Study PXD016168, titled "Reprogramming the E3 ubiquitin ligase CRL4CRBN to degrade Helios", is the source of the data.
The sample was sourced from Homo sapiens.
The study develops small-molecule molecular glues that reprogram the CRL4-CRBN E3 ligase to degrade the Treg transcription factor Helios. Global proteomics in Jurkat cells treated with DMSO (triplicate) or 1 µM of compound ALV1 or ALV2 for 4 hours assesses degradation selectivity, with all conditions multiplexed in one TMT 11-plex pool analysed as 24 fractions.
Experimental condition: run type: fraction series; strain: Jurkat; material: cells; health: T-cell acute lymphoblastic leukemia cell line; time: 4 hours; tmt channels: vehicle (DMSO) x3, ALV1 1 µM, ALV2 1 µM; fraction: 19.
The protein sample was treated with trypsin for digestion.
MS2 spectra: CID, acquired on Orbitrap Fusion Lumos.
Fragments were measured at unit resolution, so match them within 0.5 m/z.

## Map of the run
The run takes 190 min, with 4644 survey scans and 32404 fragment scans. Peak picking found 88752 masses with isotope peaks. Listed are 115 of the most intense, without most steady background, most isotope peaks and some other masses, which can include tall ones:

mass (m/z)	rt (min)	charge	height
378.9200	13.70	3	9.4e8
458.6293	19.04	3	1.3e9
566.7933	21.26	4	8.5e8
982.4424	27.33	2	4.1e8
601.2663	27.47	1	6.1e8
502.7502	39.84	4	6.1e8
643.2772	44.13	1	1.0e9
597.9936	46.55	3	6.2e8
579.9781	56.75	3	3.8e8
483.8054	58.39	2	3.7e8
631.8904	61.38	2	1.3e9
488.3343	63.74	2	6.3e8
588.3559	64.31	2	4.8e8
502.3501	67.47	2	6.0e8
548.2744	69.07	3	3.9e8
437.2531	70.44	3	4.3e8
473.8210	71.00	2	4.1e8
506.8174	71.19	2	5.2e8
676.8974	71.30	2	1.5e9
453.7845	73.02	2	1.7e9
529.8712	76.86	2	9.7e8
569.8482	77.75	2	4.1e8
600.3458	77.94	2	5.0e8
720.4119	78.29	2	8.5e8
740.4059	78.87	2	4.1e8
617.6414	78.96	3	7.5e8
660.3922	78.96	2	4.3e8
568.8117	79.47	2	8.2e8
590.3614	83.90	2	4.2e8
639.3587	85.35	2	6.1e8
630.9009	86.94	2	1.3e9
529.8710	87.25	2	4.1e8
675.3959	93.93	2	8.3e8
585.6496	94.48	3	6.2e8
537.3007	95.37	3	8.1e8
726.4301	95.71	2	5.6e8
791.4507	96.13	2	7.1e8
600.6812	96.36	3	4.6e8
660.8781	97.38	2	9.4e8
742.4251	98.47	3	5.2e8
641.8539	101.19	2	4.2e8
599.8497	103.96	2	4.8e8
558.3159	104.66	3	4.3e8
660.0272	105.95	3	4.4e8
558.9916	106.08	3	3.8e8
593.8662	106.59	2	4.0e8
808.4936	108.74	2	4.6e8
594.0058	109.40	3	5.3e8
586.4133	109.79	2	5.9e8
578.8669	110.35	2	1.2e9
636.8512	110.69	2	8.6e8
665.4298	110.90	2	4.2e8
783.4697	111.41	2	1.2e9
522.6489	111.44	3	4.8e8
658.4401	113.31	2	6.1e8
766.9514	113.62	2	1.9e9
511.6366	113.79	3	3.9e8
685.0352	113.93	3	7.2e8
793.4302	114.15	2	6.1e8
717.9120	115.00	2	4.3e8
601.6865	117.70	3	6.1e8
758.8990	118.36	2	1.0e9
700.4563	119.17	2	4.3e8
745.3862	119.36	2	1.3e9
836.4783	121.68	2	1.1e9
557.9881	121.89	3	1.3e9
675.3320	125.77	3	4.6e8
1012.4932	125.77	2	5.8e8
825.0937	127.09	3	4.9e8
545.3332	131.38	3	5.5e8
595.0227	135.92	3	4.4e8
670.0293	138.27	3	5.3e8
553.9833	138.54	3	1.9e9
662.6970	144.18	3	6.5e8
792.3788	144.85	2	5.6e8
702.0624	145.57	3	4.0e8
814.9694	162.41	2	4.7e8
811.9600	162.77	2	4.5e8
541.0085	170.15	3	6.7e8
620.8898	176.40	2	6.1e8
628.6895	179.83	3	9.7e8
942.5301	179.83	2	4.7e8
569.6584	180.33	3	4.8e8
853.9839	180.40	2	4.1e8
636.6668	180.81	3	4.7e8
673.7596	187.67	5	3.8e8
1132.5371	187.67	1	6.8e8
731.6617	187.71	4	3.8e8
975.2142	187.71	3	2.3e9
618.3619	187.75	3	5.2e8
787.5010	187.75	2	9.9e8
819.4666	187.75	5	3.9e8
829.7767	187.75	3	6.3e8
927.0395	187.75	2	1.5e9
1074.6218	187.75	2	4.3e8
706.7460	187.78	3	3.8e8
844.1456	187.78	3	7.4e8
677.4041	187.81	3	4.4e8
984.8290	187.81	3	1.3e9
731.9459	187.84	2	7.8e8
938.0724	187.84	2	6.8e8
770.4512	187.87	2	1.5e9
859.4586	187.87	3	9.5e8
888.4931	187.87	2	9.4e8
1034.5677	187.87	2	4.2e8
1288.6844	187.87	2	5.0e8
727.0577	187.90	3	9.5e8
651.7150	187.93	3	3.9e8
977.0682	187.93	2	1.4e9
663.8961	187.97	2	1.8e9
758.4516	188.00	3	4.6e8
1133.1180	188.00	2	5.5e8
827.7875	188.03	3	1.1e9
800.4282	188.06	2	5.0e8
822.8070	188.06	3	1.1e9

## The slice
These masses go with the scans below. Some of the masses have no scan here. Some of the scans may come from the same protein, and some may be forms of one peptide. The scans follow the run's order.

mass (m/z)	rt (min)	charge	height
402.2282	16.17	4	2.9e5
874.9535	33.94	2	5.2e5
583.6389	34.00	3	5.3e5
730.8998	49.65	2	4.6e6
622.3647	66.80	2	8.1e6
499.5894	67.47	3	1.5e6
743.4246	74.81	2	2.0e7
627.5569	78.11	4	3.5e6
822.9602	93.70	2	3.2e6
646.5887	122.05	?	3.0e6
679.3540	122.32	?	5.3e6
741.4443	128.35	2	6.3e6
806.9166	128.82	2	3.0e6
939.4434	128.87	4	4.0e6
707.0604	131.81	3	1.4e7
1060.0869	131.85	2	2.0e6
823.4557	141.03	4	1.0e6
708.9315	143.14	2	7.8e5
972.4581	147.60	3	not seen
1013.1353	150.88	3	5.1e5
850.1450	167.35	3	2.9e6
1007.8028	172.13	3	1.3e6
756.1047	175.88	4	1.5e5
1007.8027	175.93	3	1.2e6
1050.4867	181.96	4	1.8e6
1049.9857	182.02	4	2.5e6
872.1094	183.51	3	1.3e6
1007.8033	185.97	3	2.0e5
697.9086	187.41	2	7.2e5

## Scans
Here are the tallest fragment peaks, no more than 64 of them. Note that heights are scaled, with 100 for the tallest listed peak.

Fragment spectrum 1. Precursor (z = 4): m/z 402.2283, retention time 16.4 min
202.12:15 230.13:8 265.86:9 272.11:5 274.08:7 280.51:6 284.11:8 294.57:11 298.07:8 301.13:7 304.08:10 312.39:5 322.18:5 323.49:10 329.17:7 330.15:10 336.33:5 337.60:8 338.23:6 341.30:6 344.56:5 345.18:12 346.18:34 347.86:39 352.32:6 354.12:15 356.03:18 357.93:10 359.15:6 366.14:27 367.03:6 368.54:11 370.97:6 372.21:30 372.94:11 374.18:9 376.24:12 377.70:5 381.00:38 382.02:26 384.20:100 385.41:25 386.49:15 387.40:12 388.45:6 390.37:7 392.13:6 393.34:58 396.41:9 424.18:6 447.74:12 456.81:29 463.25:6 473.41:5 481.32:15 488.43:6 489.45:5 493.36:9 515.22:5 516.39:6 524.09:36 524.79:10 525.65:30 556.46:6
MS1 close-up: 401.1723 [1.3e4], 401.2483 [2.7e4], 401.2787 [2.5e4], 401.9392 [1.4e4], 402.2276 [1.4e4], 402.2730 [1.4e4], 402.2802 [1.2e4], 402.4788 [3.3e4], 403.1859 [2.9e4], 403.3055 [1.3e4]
Best match: [+229.1629]-LGGVSSTEELDIR isolated at M+1 (confidence 0.40); alternatively none of these (confidence 0.60)
Assigned peaks: {"a2": 372.21, "y9^2+": 525.65, "b4": 556.46}

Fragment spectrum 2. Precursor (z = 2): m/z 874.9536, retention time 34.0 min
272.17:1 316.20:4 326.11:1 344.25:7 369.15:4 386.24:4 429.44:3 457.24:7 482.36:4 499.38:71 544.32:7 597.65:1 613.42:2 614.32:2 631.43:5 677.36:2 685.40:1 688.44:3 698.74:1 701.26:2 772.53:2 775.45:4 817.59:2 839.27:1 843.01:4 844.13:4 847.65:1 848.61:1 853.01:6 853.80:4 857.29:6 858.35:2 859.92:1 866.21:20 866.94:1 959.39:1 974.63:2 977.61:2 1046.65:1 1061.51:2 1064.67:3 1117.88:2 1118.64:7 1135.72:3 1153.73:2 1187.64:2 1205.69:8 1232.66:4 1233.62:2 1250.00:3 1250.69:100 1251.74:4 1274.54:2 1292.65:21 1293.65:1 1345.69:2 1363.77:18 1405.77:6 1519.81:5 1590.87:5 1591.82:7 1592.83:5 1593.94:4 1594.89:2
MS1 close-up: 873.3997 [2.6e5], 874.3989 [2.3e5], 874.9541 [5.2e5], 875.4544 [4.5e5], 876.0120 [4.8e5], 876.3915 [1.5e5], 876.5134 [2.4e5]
Best match: [+229.1629]-NISSGSTTSADLPNR (confidence 0.99)
Assigned peaks: {"b11": 1250.69, "y4": 499.38, "y13": 1292.65, "prec-18^2+": 866.21, "b12": 1363.77, "y12": 1205.69, "b1": 344.25, "b2": 457.24, "b3": 544.32, "y14": 1405.77, "b4": 631.43, "b6": 775.45, "b11-18": 1232.66, "b11 M+1": 1251.74, "y3-17": 369.15, "y3": 386.24, "y4-17": 482.36, "a1": 316.20, "b5": 688.44, "b10": 1135.72, "a2": 429.44, "b9": 1064.67, "y7": 772.53, "b8": 977.61, "y12-18": 1187.64, "b4-18": 613.42, "y6": 685.40, "y13 M+1": 1293.65}

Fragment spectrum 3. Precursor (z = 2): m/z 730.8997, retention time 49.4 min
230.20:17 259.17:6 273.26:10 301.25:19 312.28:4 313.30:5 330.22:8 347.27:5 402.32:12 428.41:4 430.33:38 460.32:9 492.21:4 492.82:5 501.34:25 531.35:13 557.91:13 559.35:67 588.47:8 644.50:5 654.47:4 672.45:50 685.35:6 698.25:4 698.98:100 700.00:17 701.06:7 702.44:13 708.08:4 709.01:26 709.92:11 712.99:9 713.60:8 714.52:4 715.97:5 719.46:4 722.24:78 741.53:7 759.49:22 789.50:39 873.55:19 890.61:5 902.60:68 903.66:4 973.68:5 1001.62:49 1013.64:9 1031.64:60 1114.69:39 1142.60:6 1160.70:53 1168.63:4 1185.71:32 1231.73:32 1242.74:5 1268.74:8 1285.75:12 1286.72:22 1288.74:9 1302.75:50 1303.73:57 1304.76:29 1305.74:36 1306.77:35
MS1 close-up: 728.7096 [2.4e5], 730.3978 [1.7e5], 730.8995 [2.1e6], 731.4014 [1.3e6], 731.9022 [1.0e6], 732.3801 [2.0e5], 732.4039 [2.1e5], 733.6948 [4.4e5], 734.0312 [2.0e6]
Best match: [+229.1629]-AEELSNQLATR (confidence 0.99)
Assigned peaks: {"prec-18^2+": 722.24, "y8": 902.60, "b3": 559.35, "y9": 1031.64, "y10": 1160.70, "b4": 672.45, "b7": 1001.62, "y7": 789.50, "b8": 1114.69, "b2": 430.33, "b9": 1185.71, "b10": 1286.72, "b5": 759.49, "b6": 873.55, "b1": 301.25, "a3": 531.35, "y6": 702.44, "a2": 402.32, "a1": 273.26, "y4": 460.32, "y9-18": 1013.64, "y5": 588.47, "y3-17": 330.22, "b10-18": 1268.74, "b5-18": 741.53, "y6-17": 685.35, "y2-17": 259.17, "y10-18": 1142.60, "y3": 347.27, "a4": 644.50, "a7": 973.68, "y8 M+1": 903.66, "b4-18": 654.47, "b9-17": 1168.63}

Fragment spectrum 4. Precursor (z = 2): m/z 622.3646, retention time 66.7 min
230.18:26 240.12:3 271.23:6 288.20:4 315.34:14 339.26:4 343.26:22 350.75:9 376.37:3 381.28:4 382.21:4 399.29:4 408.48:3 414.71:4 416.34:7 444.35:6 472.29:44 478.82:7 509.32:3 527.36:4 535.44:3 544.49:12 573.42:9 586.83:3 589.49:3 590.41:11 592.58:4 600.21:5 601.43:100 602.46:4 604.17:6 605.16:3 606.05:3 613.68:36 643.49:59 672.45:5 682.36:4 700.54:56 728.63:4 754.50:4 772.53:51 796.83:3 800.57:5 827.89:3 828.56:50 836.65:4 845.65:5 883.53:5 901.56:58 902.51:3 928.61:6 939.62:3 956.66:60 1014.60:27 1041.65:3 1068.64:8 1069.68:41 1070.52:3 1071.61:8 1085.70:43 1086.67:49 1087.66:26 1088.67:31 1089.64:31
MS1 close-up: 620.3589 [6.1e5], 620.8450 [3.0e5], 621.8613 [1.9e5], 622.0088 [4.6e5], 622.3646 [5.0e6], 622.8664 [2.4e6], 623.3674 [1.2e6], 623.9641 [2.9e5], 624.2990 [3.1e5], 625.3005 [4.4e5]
Best match: [+229.1629]-LEEVQQLR (confidence 0.99)
Assigned peaks: {"b3": 601.43, "b6": 956.66, "y5": 643.49, "y7": 901.56, "b4": 700.54, "y6": 772.53, "b5": 828.56, "b2": 472.29, "b7": 1069.68, "prec-18^2+": 613.68, "b1": 343.26, "a1": 315.34, "y4": 544.49, "a3": 573.42, "y3": 416.34, "y2-17": 271.23, "a6": 928.61, "a2": 444.35, "a5": 800.57, "y7-18": 883.53, "y3-17": 399.29, "y6-18": 754.50, "y2": 288.20, "b3 M+1": 602.46, "y4-17": 527.36, "y7 M+1": 902.51, "b7 M+1": 1070.52, "b6-17": 939.62}

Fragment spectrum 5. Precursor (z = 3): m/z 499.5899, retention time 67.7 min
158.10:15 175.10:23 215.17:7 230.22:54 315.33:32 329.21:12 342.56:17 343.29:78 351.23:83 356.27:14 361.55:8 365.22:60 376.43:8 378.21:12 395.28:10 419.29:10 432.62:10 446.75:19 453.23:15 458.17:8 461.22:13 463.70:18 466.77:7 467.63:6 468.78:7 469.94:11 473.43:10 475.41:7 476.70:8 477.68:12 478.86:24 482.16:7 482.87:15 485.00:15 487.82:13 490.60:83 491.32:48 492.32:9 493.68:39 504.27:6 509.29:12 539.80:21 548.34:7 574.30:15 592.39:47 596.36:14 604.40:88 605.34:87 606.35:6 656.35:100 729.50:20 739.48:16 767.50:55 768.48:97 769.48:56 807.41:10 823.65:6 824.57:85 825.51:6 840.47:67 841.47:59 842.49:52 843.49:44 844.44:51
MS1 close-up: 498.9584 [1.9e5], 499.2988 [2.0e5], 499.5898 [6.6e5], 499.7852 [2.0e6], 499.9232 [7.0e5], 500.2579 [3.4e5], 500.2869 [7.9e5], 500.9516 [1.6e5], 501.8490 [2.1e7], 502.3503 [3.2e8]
Best match: [+229.1629]-FNTHYDAIMR (confidence 0.99)
Assigned peaks: {"y6": 768.48, "b4^2+": 365.22, "y6 M+1": 769.48, "b2": 491.32, "b3": 592.39, "prec-18^3+": 493.68, "y1": 175.10, "b7^2+": 539.80, "b4": 729.50, "b5^2+": 446.75, "y1-17": 158.10, "y7^2+": 453.23, "b3-18": 574.30, "b8^2+": 596.36, "b2-18 or y4-17": 473.43, "y3": 419.29, "b2 M+1": 492.32}

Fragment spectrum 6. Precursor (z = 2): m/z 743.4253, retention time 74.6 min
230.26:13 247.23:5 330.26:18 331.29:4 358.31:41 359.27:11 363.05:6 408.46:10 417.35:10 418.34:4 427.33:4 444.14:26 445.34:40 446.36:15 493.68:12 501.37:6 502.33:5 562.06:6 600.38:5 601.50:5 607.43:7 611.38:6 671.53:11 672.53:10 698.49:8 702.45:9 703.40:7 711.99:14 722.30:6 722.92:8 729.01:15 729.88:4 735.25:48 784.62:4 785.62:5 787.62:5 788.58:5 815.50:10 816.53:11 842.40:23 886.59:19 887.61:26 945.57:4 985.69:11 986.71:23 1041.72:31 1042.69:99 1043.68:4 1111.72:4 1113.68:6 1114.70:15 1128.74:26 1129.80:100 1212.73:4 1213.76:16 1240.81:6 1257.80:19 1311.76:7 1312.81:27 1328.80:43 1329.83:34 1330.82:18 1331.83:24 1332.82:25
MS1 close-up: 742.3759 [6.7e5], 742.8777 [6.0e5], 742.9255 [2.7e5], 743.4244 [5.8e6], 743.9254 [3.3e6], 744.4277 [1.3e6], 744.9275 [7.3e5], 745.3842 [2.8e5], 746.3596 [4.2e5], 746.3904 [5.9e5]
Best match: [+229.1629]-QSPC[+57.0215]IAVQVVR (confidence 0.99)
Assigned peaks: {"b1": 358.31, "b2": 445.34, "y9": 1041.72, "y10": 1128.74, "b6": 886.59, "a1": 330.26, "b2 M+1": 446.36, "b7": 985.69, "y6": 671.53, "b1 M+1": 359.27, "b5": 815.50, "a2": 417.35, "b4": 702.45, "b10": 1311.76, "y4": 501.37, "b8": 1113.68, "y5": 600.38, "a5": 787.62, "y7": 784.62, "y10-17": 1111.72, "b9": 1212.73, "b2-18": 427.33}

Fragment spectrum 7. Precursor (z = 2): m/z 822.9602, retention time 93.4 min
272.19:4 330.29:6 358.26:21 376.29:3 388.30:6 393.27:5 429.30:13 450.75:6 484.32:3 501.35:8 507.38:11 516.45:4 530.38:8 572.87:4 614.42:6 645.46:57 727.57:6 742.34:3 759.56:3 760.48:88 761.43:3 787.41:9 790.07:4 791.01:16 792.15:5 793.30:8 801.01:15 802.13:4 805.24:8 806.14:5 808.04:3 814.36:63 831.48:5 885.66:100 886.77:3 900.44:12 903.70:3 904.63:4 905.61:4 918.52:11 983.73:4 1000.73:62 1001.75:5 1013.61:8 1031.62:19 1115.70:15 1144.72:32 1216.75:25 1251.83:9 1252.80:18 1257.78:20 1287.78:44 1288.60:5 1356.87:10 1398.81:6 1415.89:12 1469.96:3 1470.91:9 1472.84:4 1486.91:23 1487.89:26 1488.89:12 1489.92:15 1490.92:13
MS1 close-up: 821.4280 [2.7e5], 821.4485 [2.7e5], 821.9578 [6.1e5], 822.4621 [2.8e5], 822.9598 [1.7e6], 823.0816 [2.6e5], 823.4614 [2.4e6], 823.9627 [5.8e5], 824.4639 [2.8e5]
Best match: [+229.1629]-QATDDASLLIVNR (confidence 0.99)
Assigned peaks: {"y8": 885.66, "b5": 760.48, "prec-18^2+": 814.36, "y9": 1000.73, "b4": 645.46, "y12": 1287.78, "b9": 1144.72, "y11": 1216.75, "b1": 358.26, "b10": 1257.78, "b8": 1031.62, "y10": 1115.70, "b2": 429.30, "b7-18": 900.44, "b7": 918.52, "b11": 1356.87, "b12": 1470.91, "y4": 501.35, "b3": 530.38, "b8-18": 1013.61, "a1": 330.29, "y3": 388.30, "y5": 614.42, "y6": 727.57, "y12 M+1": 1288.60, "b6": 831.48, "y9 M+1": 1001.75, "y9-17": 983.73, "y2-17": 272.19, "b5-18": 742.34, "y4-17": 484.32, "b5 M+1": 761.43, "y8 M+1": 886.77}

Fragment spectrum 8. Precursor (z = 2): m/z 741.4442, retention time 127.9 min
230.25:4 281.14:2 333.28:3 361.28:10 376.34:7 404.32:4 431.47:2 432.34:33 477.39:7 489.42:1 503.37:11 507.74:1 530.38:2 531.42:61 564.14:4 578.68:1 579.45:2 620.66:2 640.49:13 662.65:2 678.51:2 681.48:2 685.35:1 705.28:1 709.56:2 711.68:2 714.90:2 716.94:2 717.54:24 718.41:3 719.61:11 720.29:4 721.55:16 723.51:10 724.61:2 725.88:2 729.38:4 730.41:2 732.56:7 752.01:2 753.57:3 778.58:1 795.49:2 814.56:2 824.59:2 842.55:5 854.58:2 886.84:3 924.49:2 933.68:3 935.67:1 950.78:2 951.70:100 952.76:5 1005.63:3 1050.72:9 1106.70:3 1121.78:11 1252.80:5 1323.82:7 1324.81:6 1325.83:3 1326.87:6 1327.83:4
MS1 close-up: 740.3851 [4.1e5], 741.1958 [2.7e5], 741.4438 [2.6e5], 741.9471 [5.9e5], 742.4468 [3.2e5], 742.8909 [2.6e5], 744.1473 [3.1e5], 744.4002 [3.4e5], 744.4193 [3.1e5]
Best match: [+229.1629]-MAVPTIYTK[+229.1629] (confidence 0.99)
Assigned peaks: {"y6": 951.70, "b3": 531.42, "b2": 432.34, "y3": 640.49, "a3": 503.37, "y8": 1121.78, "b1": 361.28, "y7": 1050.72, "y1": 376.34, "y2": 477.39, "prec-18^2+": 732.56, "b6": 842.55, "y6 M+1": 952.76, "b5": 729.38, "a2": 404.32, "b8": 1106.70, "y4": 753.57, "b7": 1005.63, "y6-18": 933.68, "a1": 333.28, "y5": 854.58, "b5 M+1": 730.41, "a6": 814.56, "b6-18": 824.59}

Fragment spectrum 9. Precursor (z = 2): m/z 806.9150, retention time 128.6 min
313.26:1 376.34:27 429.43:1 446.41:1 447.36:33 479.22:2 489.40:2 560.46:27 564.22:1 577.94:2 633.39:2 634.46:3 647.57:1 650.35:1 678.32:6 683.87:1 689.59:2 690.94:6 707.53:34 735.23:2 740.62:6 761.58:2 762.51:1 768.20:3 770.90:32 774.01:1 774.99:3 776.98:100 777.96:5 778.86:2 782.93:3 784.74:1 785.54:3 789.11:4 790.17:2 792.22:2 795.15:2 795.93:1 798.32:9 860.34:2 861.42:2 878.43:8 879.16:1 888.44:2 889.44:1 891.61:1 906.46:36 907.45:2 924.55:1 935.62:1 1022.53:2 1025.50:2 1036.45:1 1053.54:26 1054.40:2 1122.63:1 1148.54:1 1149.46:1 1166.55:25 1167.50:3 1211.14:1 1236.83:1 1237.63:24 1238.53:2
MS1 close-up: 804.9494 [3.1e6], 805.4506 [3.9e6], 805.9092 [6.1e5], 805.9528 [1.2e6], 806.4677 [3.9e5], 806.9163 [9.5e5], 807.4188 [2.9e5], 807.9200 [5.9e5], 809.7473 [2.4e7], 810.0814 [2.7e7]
Best match: NDFLGMVEFSPK[+229.1629] (confidence 0.90)
Assigned peaks: {"b8": 906.46, "y4": 707.53, "y1": 376.34, "y3": 560.46, "b9": 1053.54, "b11": 1237.63, "prec-18^2+": 798.32, "a8": 878.43, "b6": 678.32, "b8 M+1": 907.45, "b9 M+1": 1054.40, "b8-18": 888.44, "y4-18": 689.59, "b11 M+1": 1238.53}

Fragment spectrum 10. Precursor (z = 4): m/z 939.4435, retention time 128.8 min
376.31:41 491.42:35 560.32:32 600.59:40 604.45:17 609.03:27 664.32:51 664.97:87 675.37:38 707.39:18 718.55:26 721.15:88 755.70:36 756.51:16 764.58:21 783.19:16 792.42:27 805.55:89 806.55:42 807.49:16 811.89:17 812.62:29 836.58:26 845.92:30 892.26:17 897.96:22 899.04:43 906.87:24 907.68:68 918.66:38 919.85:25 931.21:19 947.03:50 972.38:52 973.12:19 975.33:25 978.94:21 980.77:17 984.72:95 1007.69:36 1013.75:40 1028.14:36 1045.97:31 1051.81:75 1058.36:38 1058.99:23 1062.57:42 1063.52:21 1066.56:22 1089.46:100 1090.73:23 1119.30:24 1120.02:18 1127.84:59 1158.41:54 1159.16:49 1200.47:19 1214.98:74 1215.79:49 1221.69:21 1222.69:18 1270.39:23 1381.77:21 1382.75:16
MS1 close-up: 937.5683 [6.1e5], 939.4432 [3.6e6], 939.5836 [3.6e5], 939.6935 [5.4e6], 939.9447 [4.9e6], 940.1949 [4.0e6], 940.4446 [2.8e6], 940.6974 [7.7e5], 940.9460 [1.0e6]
Best match: [+229.1629]-NTDDC[+57.0215]LNHQISIGDFGYGHC[+57.0215]SSEISNIDK[+229.1629] (confidence 0.99)
Assigned peaks: {"y5": 805.55, "b10^2+": 721.15, "y20^2+": 1214.98, "y19^2+": 1158.41, "y15^2+": 972.38, "b9^2+": 664.32, "y5 M+1": 806.55, "b7": 1062.57, "y1": 376.31, "b8^2+": 600.59, "y17^2+": 1058.36, "b4": 675.37, "y6": 918.66, "y2": 491.42, "b3": 560.32, "b19^3+": 792.42, "y4": 718.55, "y6 M+1": 919.85, "b18^2+": 1119.30, "b14^2+": 906.87, "b17^2+": 1090.73, "y10": 1381.77, "b11^2+": 764.58, "y9": 1221.69, "b7 M+1": 1063.52, "y9 M+1": 1222.69, "y3": 604.45, "b15^2+": 980.77, "y10 M+1": 1382.75}

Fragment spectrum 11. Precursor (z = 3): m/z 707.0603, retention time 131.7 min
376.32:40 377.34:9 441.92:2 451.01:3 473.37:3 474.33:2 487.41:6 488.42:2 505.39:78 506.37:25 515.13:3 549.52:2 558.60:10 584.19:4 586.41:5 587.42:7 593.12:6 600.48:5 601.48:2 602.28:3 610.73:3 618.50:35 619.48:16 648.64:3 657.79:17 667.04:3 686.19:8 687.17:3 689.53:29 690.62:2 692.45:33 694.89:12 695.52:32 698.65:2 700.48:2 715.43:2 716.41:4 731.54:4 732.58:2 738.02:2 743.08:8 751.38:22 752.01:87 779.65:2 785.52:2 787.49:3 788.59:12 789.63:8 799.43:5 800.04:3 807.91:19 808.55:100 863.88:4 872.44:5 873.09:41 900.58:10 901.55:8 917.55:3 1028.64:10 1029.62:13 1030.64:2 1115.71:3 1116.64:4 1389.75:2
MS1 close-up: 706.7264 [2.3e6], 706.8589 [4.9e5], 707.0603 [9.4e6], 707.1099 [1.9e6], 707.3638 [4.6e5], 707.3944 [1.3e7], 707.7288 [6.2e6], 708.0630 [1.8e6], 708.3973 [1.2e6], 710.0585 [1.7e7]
Best match: [+229.1629]-NEINSLQSSEGLLEK[+229.1629] (confidence 0.99)
Assigned peaks: {"y2": 505.39, "y1": 376.32, "y3": 618.50, "y2 M+1": 506.37, "b12^2+": 751.38, "b13^2+": 807.91, "y3 M+1": 619.48, "b11^2+": 694.89, "y5": 788.59, "b7": 1028.64, "b8^2+": 558.60, "b6": 900.58, "y1 M+1": 377.34, "b11-18^2+": 686.19, "y2-18": 487.41, "b3": 586.41, "y3-18": 600.48, "y4": 731.54, "b8": 1115.71, "y6": 917.55, "b2": 473.37, "b5": 787.49, "b4": 700.48, "b8-18^2+": 549.52, "y4 M+1": 732.58}

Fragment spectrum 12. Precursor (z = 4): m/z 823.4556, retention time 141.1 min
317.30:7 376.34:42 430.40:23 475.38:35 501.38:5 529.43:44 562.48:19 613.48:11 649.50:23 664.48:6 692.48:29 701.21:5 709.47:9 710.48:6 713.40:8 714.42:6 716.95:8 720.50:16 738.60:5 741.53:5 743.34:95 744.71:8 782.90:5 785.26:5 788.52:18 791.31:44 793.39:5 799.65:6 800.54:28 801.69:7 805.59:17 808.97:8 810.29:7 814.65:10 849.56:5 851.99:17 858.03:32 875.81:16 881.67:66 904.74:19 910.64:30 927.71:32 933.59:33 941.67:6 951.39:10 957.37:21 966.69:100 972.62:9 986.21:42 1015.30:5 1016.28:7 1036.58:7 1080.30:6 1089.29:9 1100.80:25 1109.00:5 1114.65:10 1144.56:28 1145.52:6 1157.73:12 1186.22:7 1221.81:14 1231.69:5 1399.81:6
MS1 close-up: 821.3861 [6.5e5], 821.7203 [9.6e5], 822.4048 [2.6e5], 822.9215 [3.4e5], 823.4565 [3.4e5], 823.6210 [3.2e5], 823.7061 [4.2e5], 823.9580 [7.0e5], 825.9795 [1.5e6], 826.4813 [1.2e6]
Best match: [+229.1629]-LENTTPTQPLTPLHVVTQNGAEASSVK[+229.1629] (confidence 0.99)
Assigned peaks: {"y1": 376.34, "b16^2+": 986.21, "y2": 475.38, "y16^2+": 933.59, "b15-18^2+": 927.71, "b18^2+": 1100.80, "y4": 649.50, "y3": 562.48, "b5": 788.52, "y5": 720.50, "b21^2+": 1221.81, "b19^2+": 1157.73, "b8": 1114.65, "y19^2+": 1089.29, "b11^2+": 713.40, "b17^2+": 1036.58, "b20^2+": 1186.22, "b25-18^2+": 1399.81, "y19-18^2+": 1080.30, "y6": 849.56}

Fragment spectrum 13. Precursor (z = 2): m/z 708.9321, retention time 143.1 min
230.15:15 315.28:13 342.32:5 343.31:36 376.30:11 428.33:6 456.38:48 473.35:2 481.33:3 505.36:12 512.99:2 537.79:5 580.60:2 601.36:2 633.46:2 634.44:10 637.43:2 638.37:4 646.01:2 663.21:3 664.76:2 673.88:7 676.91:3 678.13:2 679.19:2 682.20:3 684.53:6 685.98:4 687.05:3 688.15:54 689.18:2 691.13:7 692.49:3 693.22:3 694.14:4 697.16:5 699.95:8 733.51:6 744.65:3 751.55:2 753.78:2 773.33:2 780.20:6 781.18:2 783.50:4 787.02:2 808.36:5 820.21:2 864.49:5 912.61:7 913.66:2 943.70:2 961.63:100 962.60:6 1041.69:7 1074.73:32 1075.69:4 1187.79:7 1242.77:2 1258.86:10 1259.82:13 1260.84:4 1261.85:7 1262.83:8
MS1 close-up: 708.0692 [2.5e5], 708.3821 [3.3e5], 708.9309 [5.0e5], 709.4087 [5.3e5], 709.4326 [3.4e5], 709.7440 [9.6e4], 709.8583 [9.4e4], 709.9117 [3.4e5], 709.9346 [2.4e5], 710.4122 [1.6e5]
Best match: [+229.1629]-ILPMVEEK[+229.1629] (confidence 0.99)
Assigned peaks: {"y6": 961.63, "b2": 456.38, "b1": 343.31, "y7": 1074.73, "a1": 315.28, "y2": 505.36, "y1": 376.30, "y3": 634.44, "prec-18^2+": 699.95, "b6": 912.61, "b7": 1041.69, "y6 M+1": 962.60, "b4": 684.53, "a2": 428.33, "y4": 733.51, "y5": 864.49, "b5": 783.50, "y7 M+1": 1075.69, "y6^2+": 481.33, "b6 M+1": 913.66}

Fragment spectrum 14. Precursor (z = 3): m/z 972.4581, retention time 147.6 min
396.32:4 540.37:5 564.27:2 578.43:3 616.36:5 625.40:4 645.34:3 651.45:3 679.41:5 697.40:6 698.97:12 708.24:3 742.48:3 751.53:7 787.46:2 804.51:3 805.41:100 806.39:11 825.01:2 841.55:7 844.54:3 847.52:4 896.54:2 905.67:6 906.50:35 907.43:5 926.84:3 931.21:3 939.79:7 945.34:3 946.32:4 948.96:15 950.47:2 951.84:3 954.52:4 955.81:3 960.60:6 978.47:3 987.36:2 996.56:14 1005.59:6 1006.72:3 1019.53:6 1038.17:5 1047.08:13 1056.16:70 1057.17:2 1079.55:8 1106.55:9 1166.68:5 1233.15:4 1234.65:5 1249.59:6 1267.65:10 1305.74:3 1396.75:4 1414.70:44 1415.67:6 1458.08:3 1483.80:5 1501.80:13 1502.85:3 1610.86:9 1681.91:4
Best match: [+229.1629]-QESASDMTSTFPVAQSLTPGSMEER (confidence 0.99)
Assigned peaks: {"y7": 805.41, "b18^2+": 1056.16, "b11": 1414.70, "y8": 906.50, "b16^2+": 948.96, "b17-18^2+": 996.56, "y14": 1501.80, "b18-18^2+": 1047.08, "y7 M+1": 806.39, "b10": 1267.65, "y10": 1106.55, "b13": 1610.86, "b8": 1079.55, "y14^2+": 751.53, "b14^2+": 841.55, "y9": 1019.53, "b17^2+": 1005.59, "b11 M+1": 1415.67, "b15^2+": 905.67, "b10-18": 1249.59, "y11": 1234.65, "b9": 1166.68, "y8 M+1": 907.43, "b22-18^2+": 1233.15, "b6": 847.52, "b11-18": 1396.75, "b14": 1681.91, "y5": 651.45, "b7": 978.47, "b4": 645.34, "y12": 1305.74, "y14 M+1": 1502.85, "y4": 564.27, "y7-18": 787.46, "y15^2+": 825.01, "a7": 950.47, "b15-18^2+": 896.54}

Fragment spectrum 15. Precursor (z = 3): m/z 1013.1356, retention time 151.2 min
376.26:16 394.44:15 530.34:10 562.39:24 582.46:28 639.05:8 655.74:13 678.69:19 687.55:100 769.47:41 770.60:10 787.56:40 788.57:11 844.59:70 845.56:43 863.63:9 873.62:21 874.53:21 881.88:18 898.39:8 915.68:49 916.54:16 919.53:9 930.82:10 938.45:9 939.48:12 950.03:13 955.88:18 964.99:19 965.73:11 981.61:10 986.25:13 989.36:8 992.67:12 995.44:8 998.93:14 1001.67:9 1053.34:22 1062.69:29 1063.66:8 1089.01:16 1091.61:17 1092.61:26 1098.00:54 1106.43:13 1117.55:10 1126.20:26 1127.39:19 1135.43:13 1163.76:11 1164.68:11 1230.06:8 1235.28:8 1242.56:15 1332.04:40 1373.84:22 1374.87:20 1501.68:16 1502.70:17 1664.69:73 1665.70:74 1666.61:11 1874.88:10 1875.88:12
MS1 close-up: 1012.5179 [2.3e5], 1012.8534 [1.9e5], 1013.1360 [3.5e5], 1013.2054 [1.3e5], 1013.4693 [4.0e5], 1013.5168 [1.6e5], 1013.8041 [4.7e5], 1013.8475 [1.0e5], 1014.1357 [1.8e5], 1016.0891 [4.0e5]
Best match: [+229.1629]-M[+15.9949]TEEFDEDSGDYPLTM[+15.9949]AGPQWK[+229.1629] (confidence 0.99)
Assigned peaks: {"y10^2+": 687.55, "b12 M+1": 1665.70, "b12": 1664.69, "y5": 844.59, "y6": 915.68, "y5 M+1": 845.56, "b21^2+": 1332.04, "y4": 787.56, "y7": 1062.69, "y8^2+": 582.46, "b18^2+": 1126.20, "y2": 562.39, "y10": 1373.84, "y10 M+1": 1374.87, "b11 M+1": 1502.70, "b11": 1501.68, "y1": 376.26, "y6 M+1": 916.54, "y4^2+": 394.44, "b8": 1242.56, "b14 M+1": 1875.88, "y4 M+1": 788.57, "y8": 1163.76, "b14": 1874.88, "y9^2+": 639.05, "y7 M+1": 1063.66, "y14^2+": 898.39}

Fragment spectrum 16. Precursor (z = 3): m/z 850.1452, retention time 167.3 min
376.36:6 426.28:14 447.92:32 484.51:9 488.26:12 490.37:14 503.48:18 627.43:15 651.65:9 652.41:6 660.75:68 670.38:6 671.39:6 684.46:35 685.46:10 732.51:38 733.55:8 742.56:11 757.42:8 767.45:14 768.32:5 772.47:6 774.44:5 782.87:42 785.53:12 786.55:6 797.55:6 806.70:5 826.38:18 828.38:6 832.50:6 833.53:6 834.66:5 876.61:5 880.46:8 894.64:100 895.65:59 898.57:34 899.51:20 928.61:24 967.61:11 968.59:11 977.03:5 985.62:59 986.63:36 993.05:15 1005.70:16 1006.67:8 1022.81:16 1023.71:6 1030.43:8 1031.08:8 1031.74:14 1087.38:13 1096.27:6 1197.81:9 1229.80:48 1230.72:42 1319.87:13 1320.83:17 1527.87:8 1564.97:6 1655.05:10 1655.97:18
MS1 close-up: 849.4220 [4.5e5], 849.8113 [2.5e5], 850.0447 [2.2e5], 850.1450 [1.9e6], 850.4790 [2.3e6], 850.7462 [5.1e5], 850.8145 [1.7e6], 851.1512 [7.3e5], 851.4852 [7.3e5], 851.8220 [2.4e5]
Best match: [+229.1629]-EEPVTISPFPSLQPLGHNK[+229.1629] (confidence 0.99)
Assigned peaks: {"y6": 894.64, "y10^2+": 660.75, "b7": 985.62, "y6 M+1": 895.65, "b9": 1229.80, "b9 M+1": 1230.72, "y12^2+": 782.87, "b7 M+1": 986.63, "y4 or b4": 684.46, "b6": 898.57, "y6^2+": 447.92, "b6 M+1": 899.51, "y13^2+": 826.38, "y7 or y17-17^2+": 1022.81, "y7-17": 1005.70, "y3": 627.43, "y2": 490.37, "b5-18": 767.45, "b18^2+": 1087.38, "y10": 1319.87, "b5": 785.53, "b2": 488.26, "b7-18": 967.61, "b13": 1655.05, "y10-18^2+": 651.65, "y7-17 M+1": 1006.67, "a5": 757.42, "y17^2+": 1031.08, "b17^2+": 1030.43, "b5 M+1": 786.55, "y5": 797.55, "y1": 376.36, "b5-18 M+1": 768.32}

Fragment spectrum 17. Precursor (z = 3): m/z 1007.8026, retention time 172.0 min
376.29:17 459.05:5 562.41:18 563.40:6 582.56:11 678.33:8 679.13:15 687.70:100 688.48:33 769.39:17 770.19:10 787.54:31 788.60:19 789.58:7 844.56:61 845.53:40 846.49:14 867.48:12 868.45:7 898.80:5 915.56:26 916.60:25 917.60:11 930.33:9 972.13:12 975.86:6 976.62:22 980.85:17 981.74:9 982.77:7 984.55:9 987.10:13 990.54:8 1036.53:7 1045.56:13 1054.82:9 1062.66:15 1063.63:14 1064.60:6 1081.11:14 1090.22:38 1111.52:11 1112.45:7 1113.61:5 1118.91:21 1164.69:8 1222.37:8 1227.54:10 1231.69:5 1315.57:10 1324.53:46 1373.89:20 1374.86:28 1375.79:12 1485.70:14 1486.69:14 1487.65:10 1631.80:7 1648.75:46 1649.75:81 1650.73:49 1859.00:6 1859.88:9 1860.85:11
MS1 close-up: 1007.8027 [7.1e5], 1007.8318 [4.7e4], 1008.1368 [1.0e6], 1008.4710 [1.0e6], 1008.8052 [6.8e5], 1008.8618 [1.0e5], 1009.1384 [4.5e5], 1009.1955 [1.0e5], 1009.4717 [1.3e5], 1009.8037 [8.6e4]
Against scan 15, this peptide measures about 16.00 Da lighter. Recurring here: that scan's y4, y5, y6, y7, y8^2+, y10, y10^2+ and y14^2+. Shifted by that mass: that scan's b11 to 1485.70, b12 to 1648.75, b14 to 1859.00.
Best match: [+229.1629]-MTEEFDEDSGDYPLTM[+15.9949]AGPQWK[+229.1629] (confidence 0.99)
Assigned peaks: {"y10^2+": 687.70, "y5": 844.56, "b12": 1648.75, "y5 M+1": 845.53, "y4": 787.54, "y6": 915.56, "y10": 1373.89, "y4 M+1": 788.60, "y2": 562.41, "y11^2+ or y4-18": 769.39, "y1": 376.29, "b15^2+": 980.85, "y7": 1062.66, "b11": 1485.70, "b11 M+1": 1486.69, "b5": 867.48, "y8^2+": 582.56, "b7": 1111.52, "b14^2+": 930.33, "b7 M+1": 1112.45, "b5 M+1": 868.45, "b14": 1859.00, "y14^2+": 898.80}

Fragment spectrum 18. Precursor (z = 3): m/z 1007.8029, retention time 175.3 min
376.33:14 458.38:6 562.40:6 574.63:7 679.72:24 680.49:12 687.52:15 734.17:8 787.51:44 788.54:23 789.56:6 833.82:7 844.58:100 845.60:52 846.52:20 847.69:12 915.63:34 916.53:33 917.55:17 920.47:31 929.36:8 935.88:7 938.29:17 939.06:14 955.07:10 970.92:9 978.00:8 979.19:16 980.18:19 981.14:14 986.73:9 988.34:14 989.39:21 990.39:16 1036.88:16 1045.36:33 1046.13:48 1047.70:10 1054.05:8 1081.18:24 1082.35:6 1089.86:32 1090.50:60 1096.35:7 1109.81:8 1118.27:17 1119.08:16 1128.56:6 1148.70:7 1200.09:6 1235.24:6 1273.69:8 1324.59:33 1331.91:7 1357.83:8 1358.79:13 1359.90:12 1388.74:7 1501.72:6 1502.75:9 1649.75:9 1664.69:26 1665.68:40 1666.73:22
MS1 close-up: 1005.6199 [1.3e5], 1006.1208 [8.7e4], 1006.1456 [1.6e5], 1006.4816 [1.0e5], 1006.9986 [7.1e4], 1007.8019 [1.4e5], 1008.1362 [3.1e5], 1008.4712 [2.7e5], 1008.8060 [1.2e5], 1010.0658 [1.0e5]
The same precursor as scan 17, but 3 min later. A modification may sit on another residue here, which would move the fragments between the two sites. Recurring here: scan 17's y1, y2, y4, y5 and y6.
Best match: [+229.1629]-M[+15.9949]TEEFDEDSGDYPLTMAGPQWK[+229.1629] (confidence 0.90)
Assigned peaks: {"y5": 844.58, "y5 M+1": 845.60, "y4": 787.51, "y6": 915.63, "b16-18^2+": 1045.36, "b17^2+": 1089.86, "b12": 1664.69, "y10^2+": 679.72, "y4 M+1": 788.54, "b14^2+": 938.29, "b18^2+": 1118.27, "b15^2+": 988.34, "y1": 376.33, "b16^2+": 1054.05, "y10": 1357.83, "y8^2+": 574.63, "b11": 1501.72, "y2": 562.40, "y6^2+": 458.38}

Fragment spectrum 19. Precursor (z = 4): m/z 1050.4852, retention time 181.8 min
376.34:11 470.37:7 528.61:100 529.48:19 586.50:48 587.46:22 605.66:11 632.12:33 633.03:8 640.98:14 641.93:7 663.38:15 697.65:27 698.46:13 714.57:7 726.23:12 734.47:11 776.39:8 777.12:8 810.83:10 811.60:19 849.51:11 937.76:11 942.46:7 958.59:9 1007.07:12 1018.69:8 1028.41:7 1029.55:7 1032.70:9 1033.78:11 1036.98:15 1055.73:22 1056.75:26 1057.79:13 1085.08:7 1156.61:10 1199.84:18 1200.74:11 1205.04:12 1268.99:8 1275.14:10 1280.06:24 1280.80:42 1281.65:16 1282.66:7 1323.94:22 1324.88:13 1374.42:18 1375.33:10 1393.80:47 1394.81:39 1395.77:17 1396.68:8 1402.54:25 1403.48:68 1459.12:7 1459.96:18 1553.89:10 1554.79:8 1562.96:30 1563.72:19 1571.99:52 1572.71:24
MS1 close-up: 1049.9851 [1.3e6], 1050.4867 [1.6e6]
Best match: [+229.1629]-C[+57.0215]SSVADSGDTAIGTSC[+57.0215]SDIAEDFC[+57.0215]SSSGSPPFQPIK[+229.1629] isolated at M+3 (confidence 0.75); alternatively [+229.1629]-C[+57.0215]SSVADSGDTAIGTSC[+57.0215]SDIAEDFC[+57.0215]SSSGSPPFQ[+0.9840]PIK[+229.1629] isolated at M+2 (confidence 0.10)
A deamidated peptide is hard to tell from a heavier isotope of the unmodified one.
Assigned peaks for the first candidate: {"y7^2+": 528.61, "b25-18^2+": 1403.48, "y3": 586.50, "b12": 1393.80, "b11": 1280.80, "b12 M+1": 1394.81, "y4-17 or b12^2+": 697.65, "y24^2+": 1402.54, "y3 M+1": 587.46, "y7": 1055.73, "y9": 1199.84, "b11 M+1": 1281.65, "b4": 663.38, "b5": 734.47, "b6": 849.51, "y9 M+1": 1200.74, "y1": 376.34, "y6": 958.59, "b14^2+": 776.39, "y10-18": 1268.99, "y25^2+": 1459.12, "y4": 714.57}

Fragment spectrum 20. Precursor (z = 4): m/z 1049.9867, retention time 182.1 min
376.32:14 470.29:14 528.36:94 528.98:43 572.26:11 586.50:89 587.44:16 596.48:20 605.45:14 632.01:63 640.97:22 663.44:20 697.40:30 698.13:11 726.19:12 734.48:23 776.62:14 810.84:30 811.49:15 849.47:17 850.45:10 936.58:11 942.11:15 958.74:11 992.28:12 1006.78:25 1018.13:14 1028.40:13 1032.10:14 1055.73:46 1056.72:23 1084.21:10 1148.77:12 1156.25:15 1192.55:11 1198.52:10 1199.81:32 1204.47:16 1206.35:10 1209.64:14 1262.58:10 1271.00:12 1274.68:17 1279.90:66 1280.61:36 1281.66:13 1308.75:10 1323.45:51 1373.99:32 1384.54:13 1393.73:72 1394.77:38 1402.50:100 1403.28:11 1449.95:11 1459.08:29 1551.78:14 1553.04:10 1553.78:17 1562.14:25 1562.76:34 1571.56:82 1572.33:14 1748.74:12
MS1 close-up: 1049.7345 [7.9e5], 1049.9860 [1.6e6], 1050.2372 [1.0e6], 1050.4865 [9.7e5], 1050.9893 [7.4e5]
Best match: [+229.1629]-C[+57.0215]SSVADSGDTAIGTSC[+57.0215]SDIAEDFC[+57.0215]SSSGSPPFQPIK[+229.1629] isolated at M+1 (confidence 0.99)
Assigned peaks: {"y24^2+": 1402.50, "y7^2+": 528.36, "y3": 586.50, "b29^2+": 1571.56, "b12": 1393.73, "y21^2+": 1279.90, "y22^2+": 1323.45, "y7": 1055.73, "b12 M+1": 1394.77, "b11": 1280.61, "y9": 1199.81, "y23^2+ or y11": 1373.99, "y25^2+": 1459.08, "y16^2+": 1006.78, "y7 M+1": 1056.72, "b5": 734.48, "b11^2+": 640.97, "b4": 663.44, "b6": 849.47, "y3 M+1": 587.44, "y19^2+": 1156.25, "y15^2+": 942.11, "y1": 376.32, "b14^2+": 776.62, "b10^2+": 605.45, "b10": 1209.64, "b14": 1551.78, "b11 M+1": 1281.66, "b21-18^2+": 1148.77, "y6": 958.74, "y25-18^2+": 1449.95, "b7": 936.58, "b20-18^2+": 1084.21, "b6 M+1": 850.45, "b11-18": 1262.58}

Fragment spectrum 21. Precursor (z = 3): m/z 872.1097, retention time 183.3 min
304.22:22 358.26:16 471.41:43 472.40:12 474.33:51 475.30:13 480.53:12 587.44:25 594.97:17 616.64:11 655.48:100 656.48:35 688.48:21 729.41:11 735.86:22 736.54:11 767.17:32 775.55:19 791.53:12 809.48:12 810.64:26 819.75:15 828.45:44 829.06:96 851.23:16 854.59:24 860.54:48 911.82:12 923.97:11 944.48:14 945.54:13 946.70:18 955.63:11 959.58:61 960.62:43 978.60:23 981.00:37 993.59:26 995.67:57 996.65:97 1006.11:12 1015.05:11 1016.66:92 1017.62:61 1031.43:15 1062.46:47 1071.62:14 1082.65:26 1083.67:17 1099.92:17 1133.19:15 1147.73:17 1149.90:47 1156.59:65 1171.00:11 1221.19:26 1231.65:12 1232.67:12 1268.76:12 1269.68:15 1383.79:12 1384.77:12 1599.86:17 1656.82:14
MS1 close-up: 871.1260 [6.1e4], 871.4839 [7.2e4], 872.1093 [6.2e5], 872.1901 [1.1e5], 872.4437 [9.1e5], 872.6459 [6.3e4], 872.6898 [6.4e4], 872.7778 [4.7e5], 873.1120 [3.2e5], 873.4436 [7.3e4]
Best match: [+229.1629]-QLPSPGWSWDSQGPSSTLGLER (confidence 0.99)
Assigned peaks: {"b4": 655.48, "y10": 1016.66, "y9": 959.58, "y10 M+1": 1017.62, "b7": 995.67, "y4": 474.33, "b13^2+": 828.45, "b2": 471.41, "y9 M+1": 960.62, "b4 M+1": 656.48, "y14^2+": 767.17, "b8": 1082.65, "y15^2+": 810.64, "y5": 587.44, "b7-17": 978.60, "y2": 304.22, "b11^2+": 735.86, "y6": 688.48, "y7": 775.55, "b8 M+1": 1083.67, "b19^2+": 1099.92, "b1": 358.26, "y4 M+1": 475.30, "b6-18": 791.53, "b10 M+1": 1384.77, "b6": 809.48, "b9": 1268.76, "b2 M+1": 472.40, "y9^2+": 480.53, "b10": 1383.79, "y12": 1231.65, "y12^2+": 616.64}

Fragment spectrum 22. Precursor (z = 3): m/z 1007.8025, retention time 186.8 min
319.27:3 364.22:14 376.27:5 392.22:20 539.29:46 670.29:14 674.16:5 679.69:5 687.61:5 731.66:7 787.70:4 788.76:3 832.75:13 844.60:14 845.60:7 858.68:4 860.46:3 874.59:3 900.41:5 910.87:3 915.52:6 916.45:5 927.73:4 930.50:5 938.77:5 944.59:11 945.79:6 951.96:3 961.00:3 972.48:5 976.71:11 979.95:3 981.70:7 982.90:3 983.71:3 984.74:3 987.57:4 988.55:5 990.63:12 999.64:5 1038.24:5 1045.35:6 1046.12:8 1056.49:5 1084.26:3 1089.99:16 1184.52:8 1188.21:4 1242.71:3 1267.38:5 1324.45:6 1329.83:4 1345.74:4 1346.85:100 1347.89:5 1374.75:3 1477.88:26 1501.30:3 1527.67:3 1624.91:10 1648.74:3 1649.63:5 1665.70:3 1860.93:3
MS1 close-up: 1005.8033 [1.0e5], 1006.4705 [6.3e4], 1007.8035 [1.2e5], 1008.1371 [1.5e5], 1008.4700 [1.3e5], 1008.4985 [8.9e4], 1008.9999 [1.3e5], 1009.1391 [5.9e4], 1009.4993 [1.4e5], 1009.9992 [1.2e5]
Same precursor as scan 17, but 15 min later. A modification may sit on another residue here, which would move the fragments between the two sites. Recurring here: that scan's y1, y5 and y6.
Best match: [+229.1629]-M[+15.9949]TEEFDEDSGDYPLTMAGPQWK[+229.1629] (confidence 0.90)
Assigned peaks: {"y5": 844.60, "b12^2+": 832.75, "y5 M+1": 845.60, "y6": 915.52, "b15^2+": 988.55, "y1": 376.27}

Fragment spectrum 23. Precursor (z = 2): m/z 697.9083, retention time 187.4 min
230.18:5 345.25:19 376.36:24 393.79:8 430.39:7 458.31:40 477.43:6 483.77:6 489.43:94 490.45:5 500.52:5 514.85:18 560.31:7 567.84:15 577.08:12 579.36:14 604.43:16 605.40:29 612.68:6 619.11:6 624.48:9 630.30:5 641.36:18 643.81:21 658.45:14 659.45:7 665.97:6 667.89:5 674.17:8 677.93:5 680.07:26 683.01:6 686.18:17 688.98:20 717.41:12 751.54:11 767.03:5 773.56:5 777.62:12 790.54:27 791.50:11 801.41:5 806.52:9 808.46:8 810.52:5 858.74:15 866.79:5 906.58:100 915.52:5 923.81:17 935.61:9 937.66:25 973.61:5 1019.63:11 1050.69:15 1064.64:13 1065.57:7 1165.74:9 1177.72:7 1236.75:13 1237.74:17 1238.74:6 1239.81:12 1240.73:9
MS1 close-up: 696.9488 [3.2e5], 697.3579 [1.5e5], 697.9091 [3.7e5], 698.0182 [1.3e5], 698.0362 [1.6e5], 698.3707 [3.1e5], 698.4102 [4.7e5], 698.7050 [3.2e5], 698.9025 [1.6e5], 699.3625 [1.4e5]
Best match: [+229.1629]-DLFWDIK[+229.1629] (confidence 0.99)
Assigned peaks: {"b5": 906.58, "y2": 489.43, "b2": 458.31, "b3": 605.40, "y4": 790.54, "y5": 937.66, "y1": 376.36, "prec-18^2+": 688.98, "b1": 345.25, "y3": 604.43, "y6": 1050.69, "b4": 791.50, "b6": 1019.63, "a2": 430.39, "y2 M+1": 490.45}

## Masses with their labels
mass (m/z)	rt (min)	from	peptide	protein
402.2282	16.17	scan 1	[+229.1629]-LGGVSSTEELDIR isolated at M+1 (only a guess)	RNF20, if the peptide is right
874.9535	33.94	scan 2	[+229.1629]-NISSGSTTSADLPNR	SPICE1
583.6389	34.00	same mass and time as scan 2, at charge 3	[+229.1629]-NISSGSTTSADLPNR	SPICE1
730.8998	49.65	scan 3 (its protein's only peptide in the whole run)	[+229.1629]-AEELSNQLATR	FAM204A (rests on one peptide)
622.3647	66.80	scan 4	[+229.1629]-LEEVQQLR	CEP85
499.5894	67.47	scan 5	[+229.1629]-FNTHYDAIMR	EDEM3
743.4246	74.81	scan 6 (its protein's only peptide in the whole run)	[+229.1629]-QSPC[+57.0215]IAVQVVR	POLA2 (rests on one peptide)
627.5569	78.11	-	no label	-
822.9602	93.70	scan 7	[+229.1629]-QATDDASLLIVNR	RNF20
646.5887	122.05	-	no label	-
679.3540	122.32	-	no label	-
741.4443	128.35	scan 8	[+229.1629]-MAVPTIYTK[+229.1629]	ACSF3
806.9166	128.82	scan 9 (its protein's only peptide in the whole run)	NDFLGMVEFSPK[+229.1629]	RASAL1 (rests on one peptide)
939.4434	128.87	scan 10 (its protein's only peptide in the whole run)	[+229.1629]-NTDDC[+57.0215]LNHQISIGDFGYGHC[+57.0215]SSEISNIDK[+229.1629]	PMS1 (rests on one peptide)
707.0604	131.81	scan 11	[+229.1629]-NEINSLQSSEGLLEK[+229.1629]	MED17
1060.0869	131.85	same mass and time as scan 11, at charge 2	[+229.1629]-NEINSLQSSEGLLEK[+229.1629]	MED17
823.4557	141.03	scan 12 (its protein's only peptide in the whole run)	[+229.1629]-LENTTPTQPLTPLHVVTQNGAEASSVK[+229.1629]	ZNF609 (rests on one peptide)
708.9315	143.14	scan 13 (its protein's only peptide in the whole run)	[+229.1629]-ILPMVEEK[+229.1629]	JRKL (rests on one peptide)
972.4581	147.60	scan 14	[+229.1629]-QESASDMTSTFPVAQSLTPGSMEER	SPICE1
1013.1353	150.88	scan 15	[+229.1629]-M[+15.9949]TEEFDEDSGDYPLTM[+15.9949]AGPQWK[+229.1629]	STAG2
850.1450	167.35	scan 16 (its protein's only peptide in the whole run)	[+229.1629]-EEPVTISPFPSLQPLGHNK[+229.1629]	SYNJ1 (rests on one peptide)
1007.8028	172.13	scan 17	[+229.1629]-MTEEFDEDSGDYPLTM[+15.9949]AGPQWK[+229.1629]	STAG2
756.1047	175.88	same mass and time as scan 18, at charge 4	[+229.1629]-M[+15.9949]TEEFDEDSGDYPLTMAGPQWK[+229.1629]	STAG2
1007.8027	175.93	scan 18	[+229.1629]-M[+15.9949]TEEFDEDSGDYPLTMAGPQWK[+229.1629]	STAG2
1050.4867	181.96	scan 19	[+229.1629]-C[+57.0215]SSVADSGDTAIGTSC[+57.0215]SDIAEDFC[+57.0215]SSSGSPPFQPIK[+229.1629] isolated at M+3 (uncertain)	CEP85
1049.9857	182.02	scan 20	[+229.1629]-C[+57.0215]SSVADSGDTAIGTSC[+57.0215]SDIAEDFC[+57.0215]SSSGSPPFQPIK[+229.1629] isolated at M+1	CEP85
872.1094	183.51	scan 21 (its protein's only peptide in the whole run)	[+229.1629]-QLPSPGWSWDSQGPSSTLGLER	TRUB2 (rests on one peptide)
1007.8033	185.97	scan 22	[+229.1629]-M[+15.9949]TEEFDEDSGDYPLTMAGPQWK[+229.1629]	STAG2
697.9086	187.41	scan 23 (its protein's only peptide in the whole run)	[+229.1629]-DLFWDIK[+229.1629]	ZNF213 (rests on one peptide)

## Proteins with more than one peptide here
- Scans 2 and 14: 2 peptides of Spindle and centriole-associated protein 1 (SPICE1, Q8N0Z3). These scans cover residues 312-326 and 706-730 of its 855 residues.
- Scans 4, 19 and 20: 2 peptides of Centrosomal protein of 85 kDa (CEP85, Q6P2H3). These scans cover residues 49-84 and 730-737 of its 762 residues.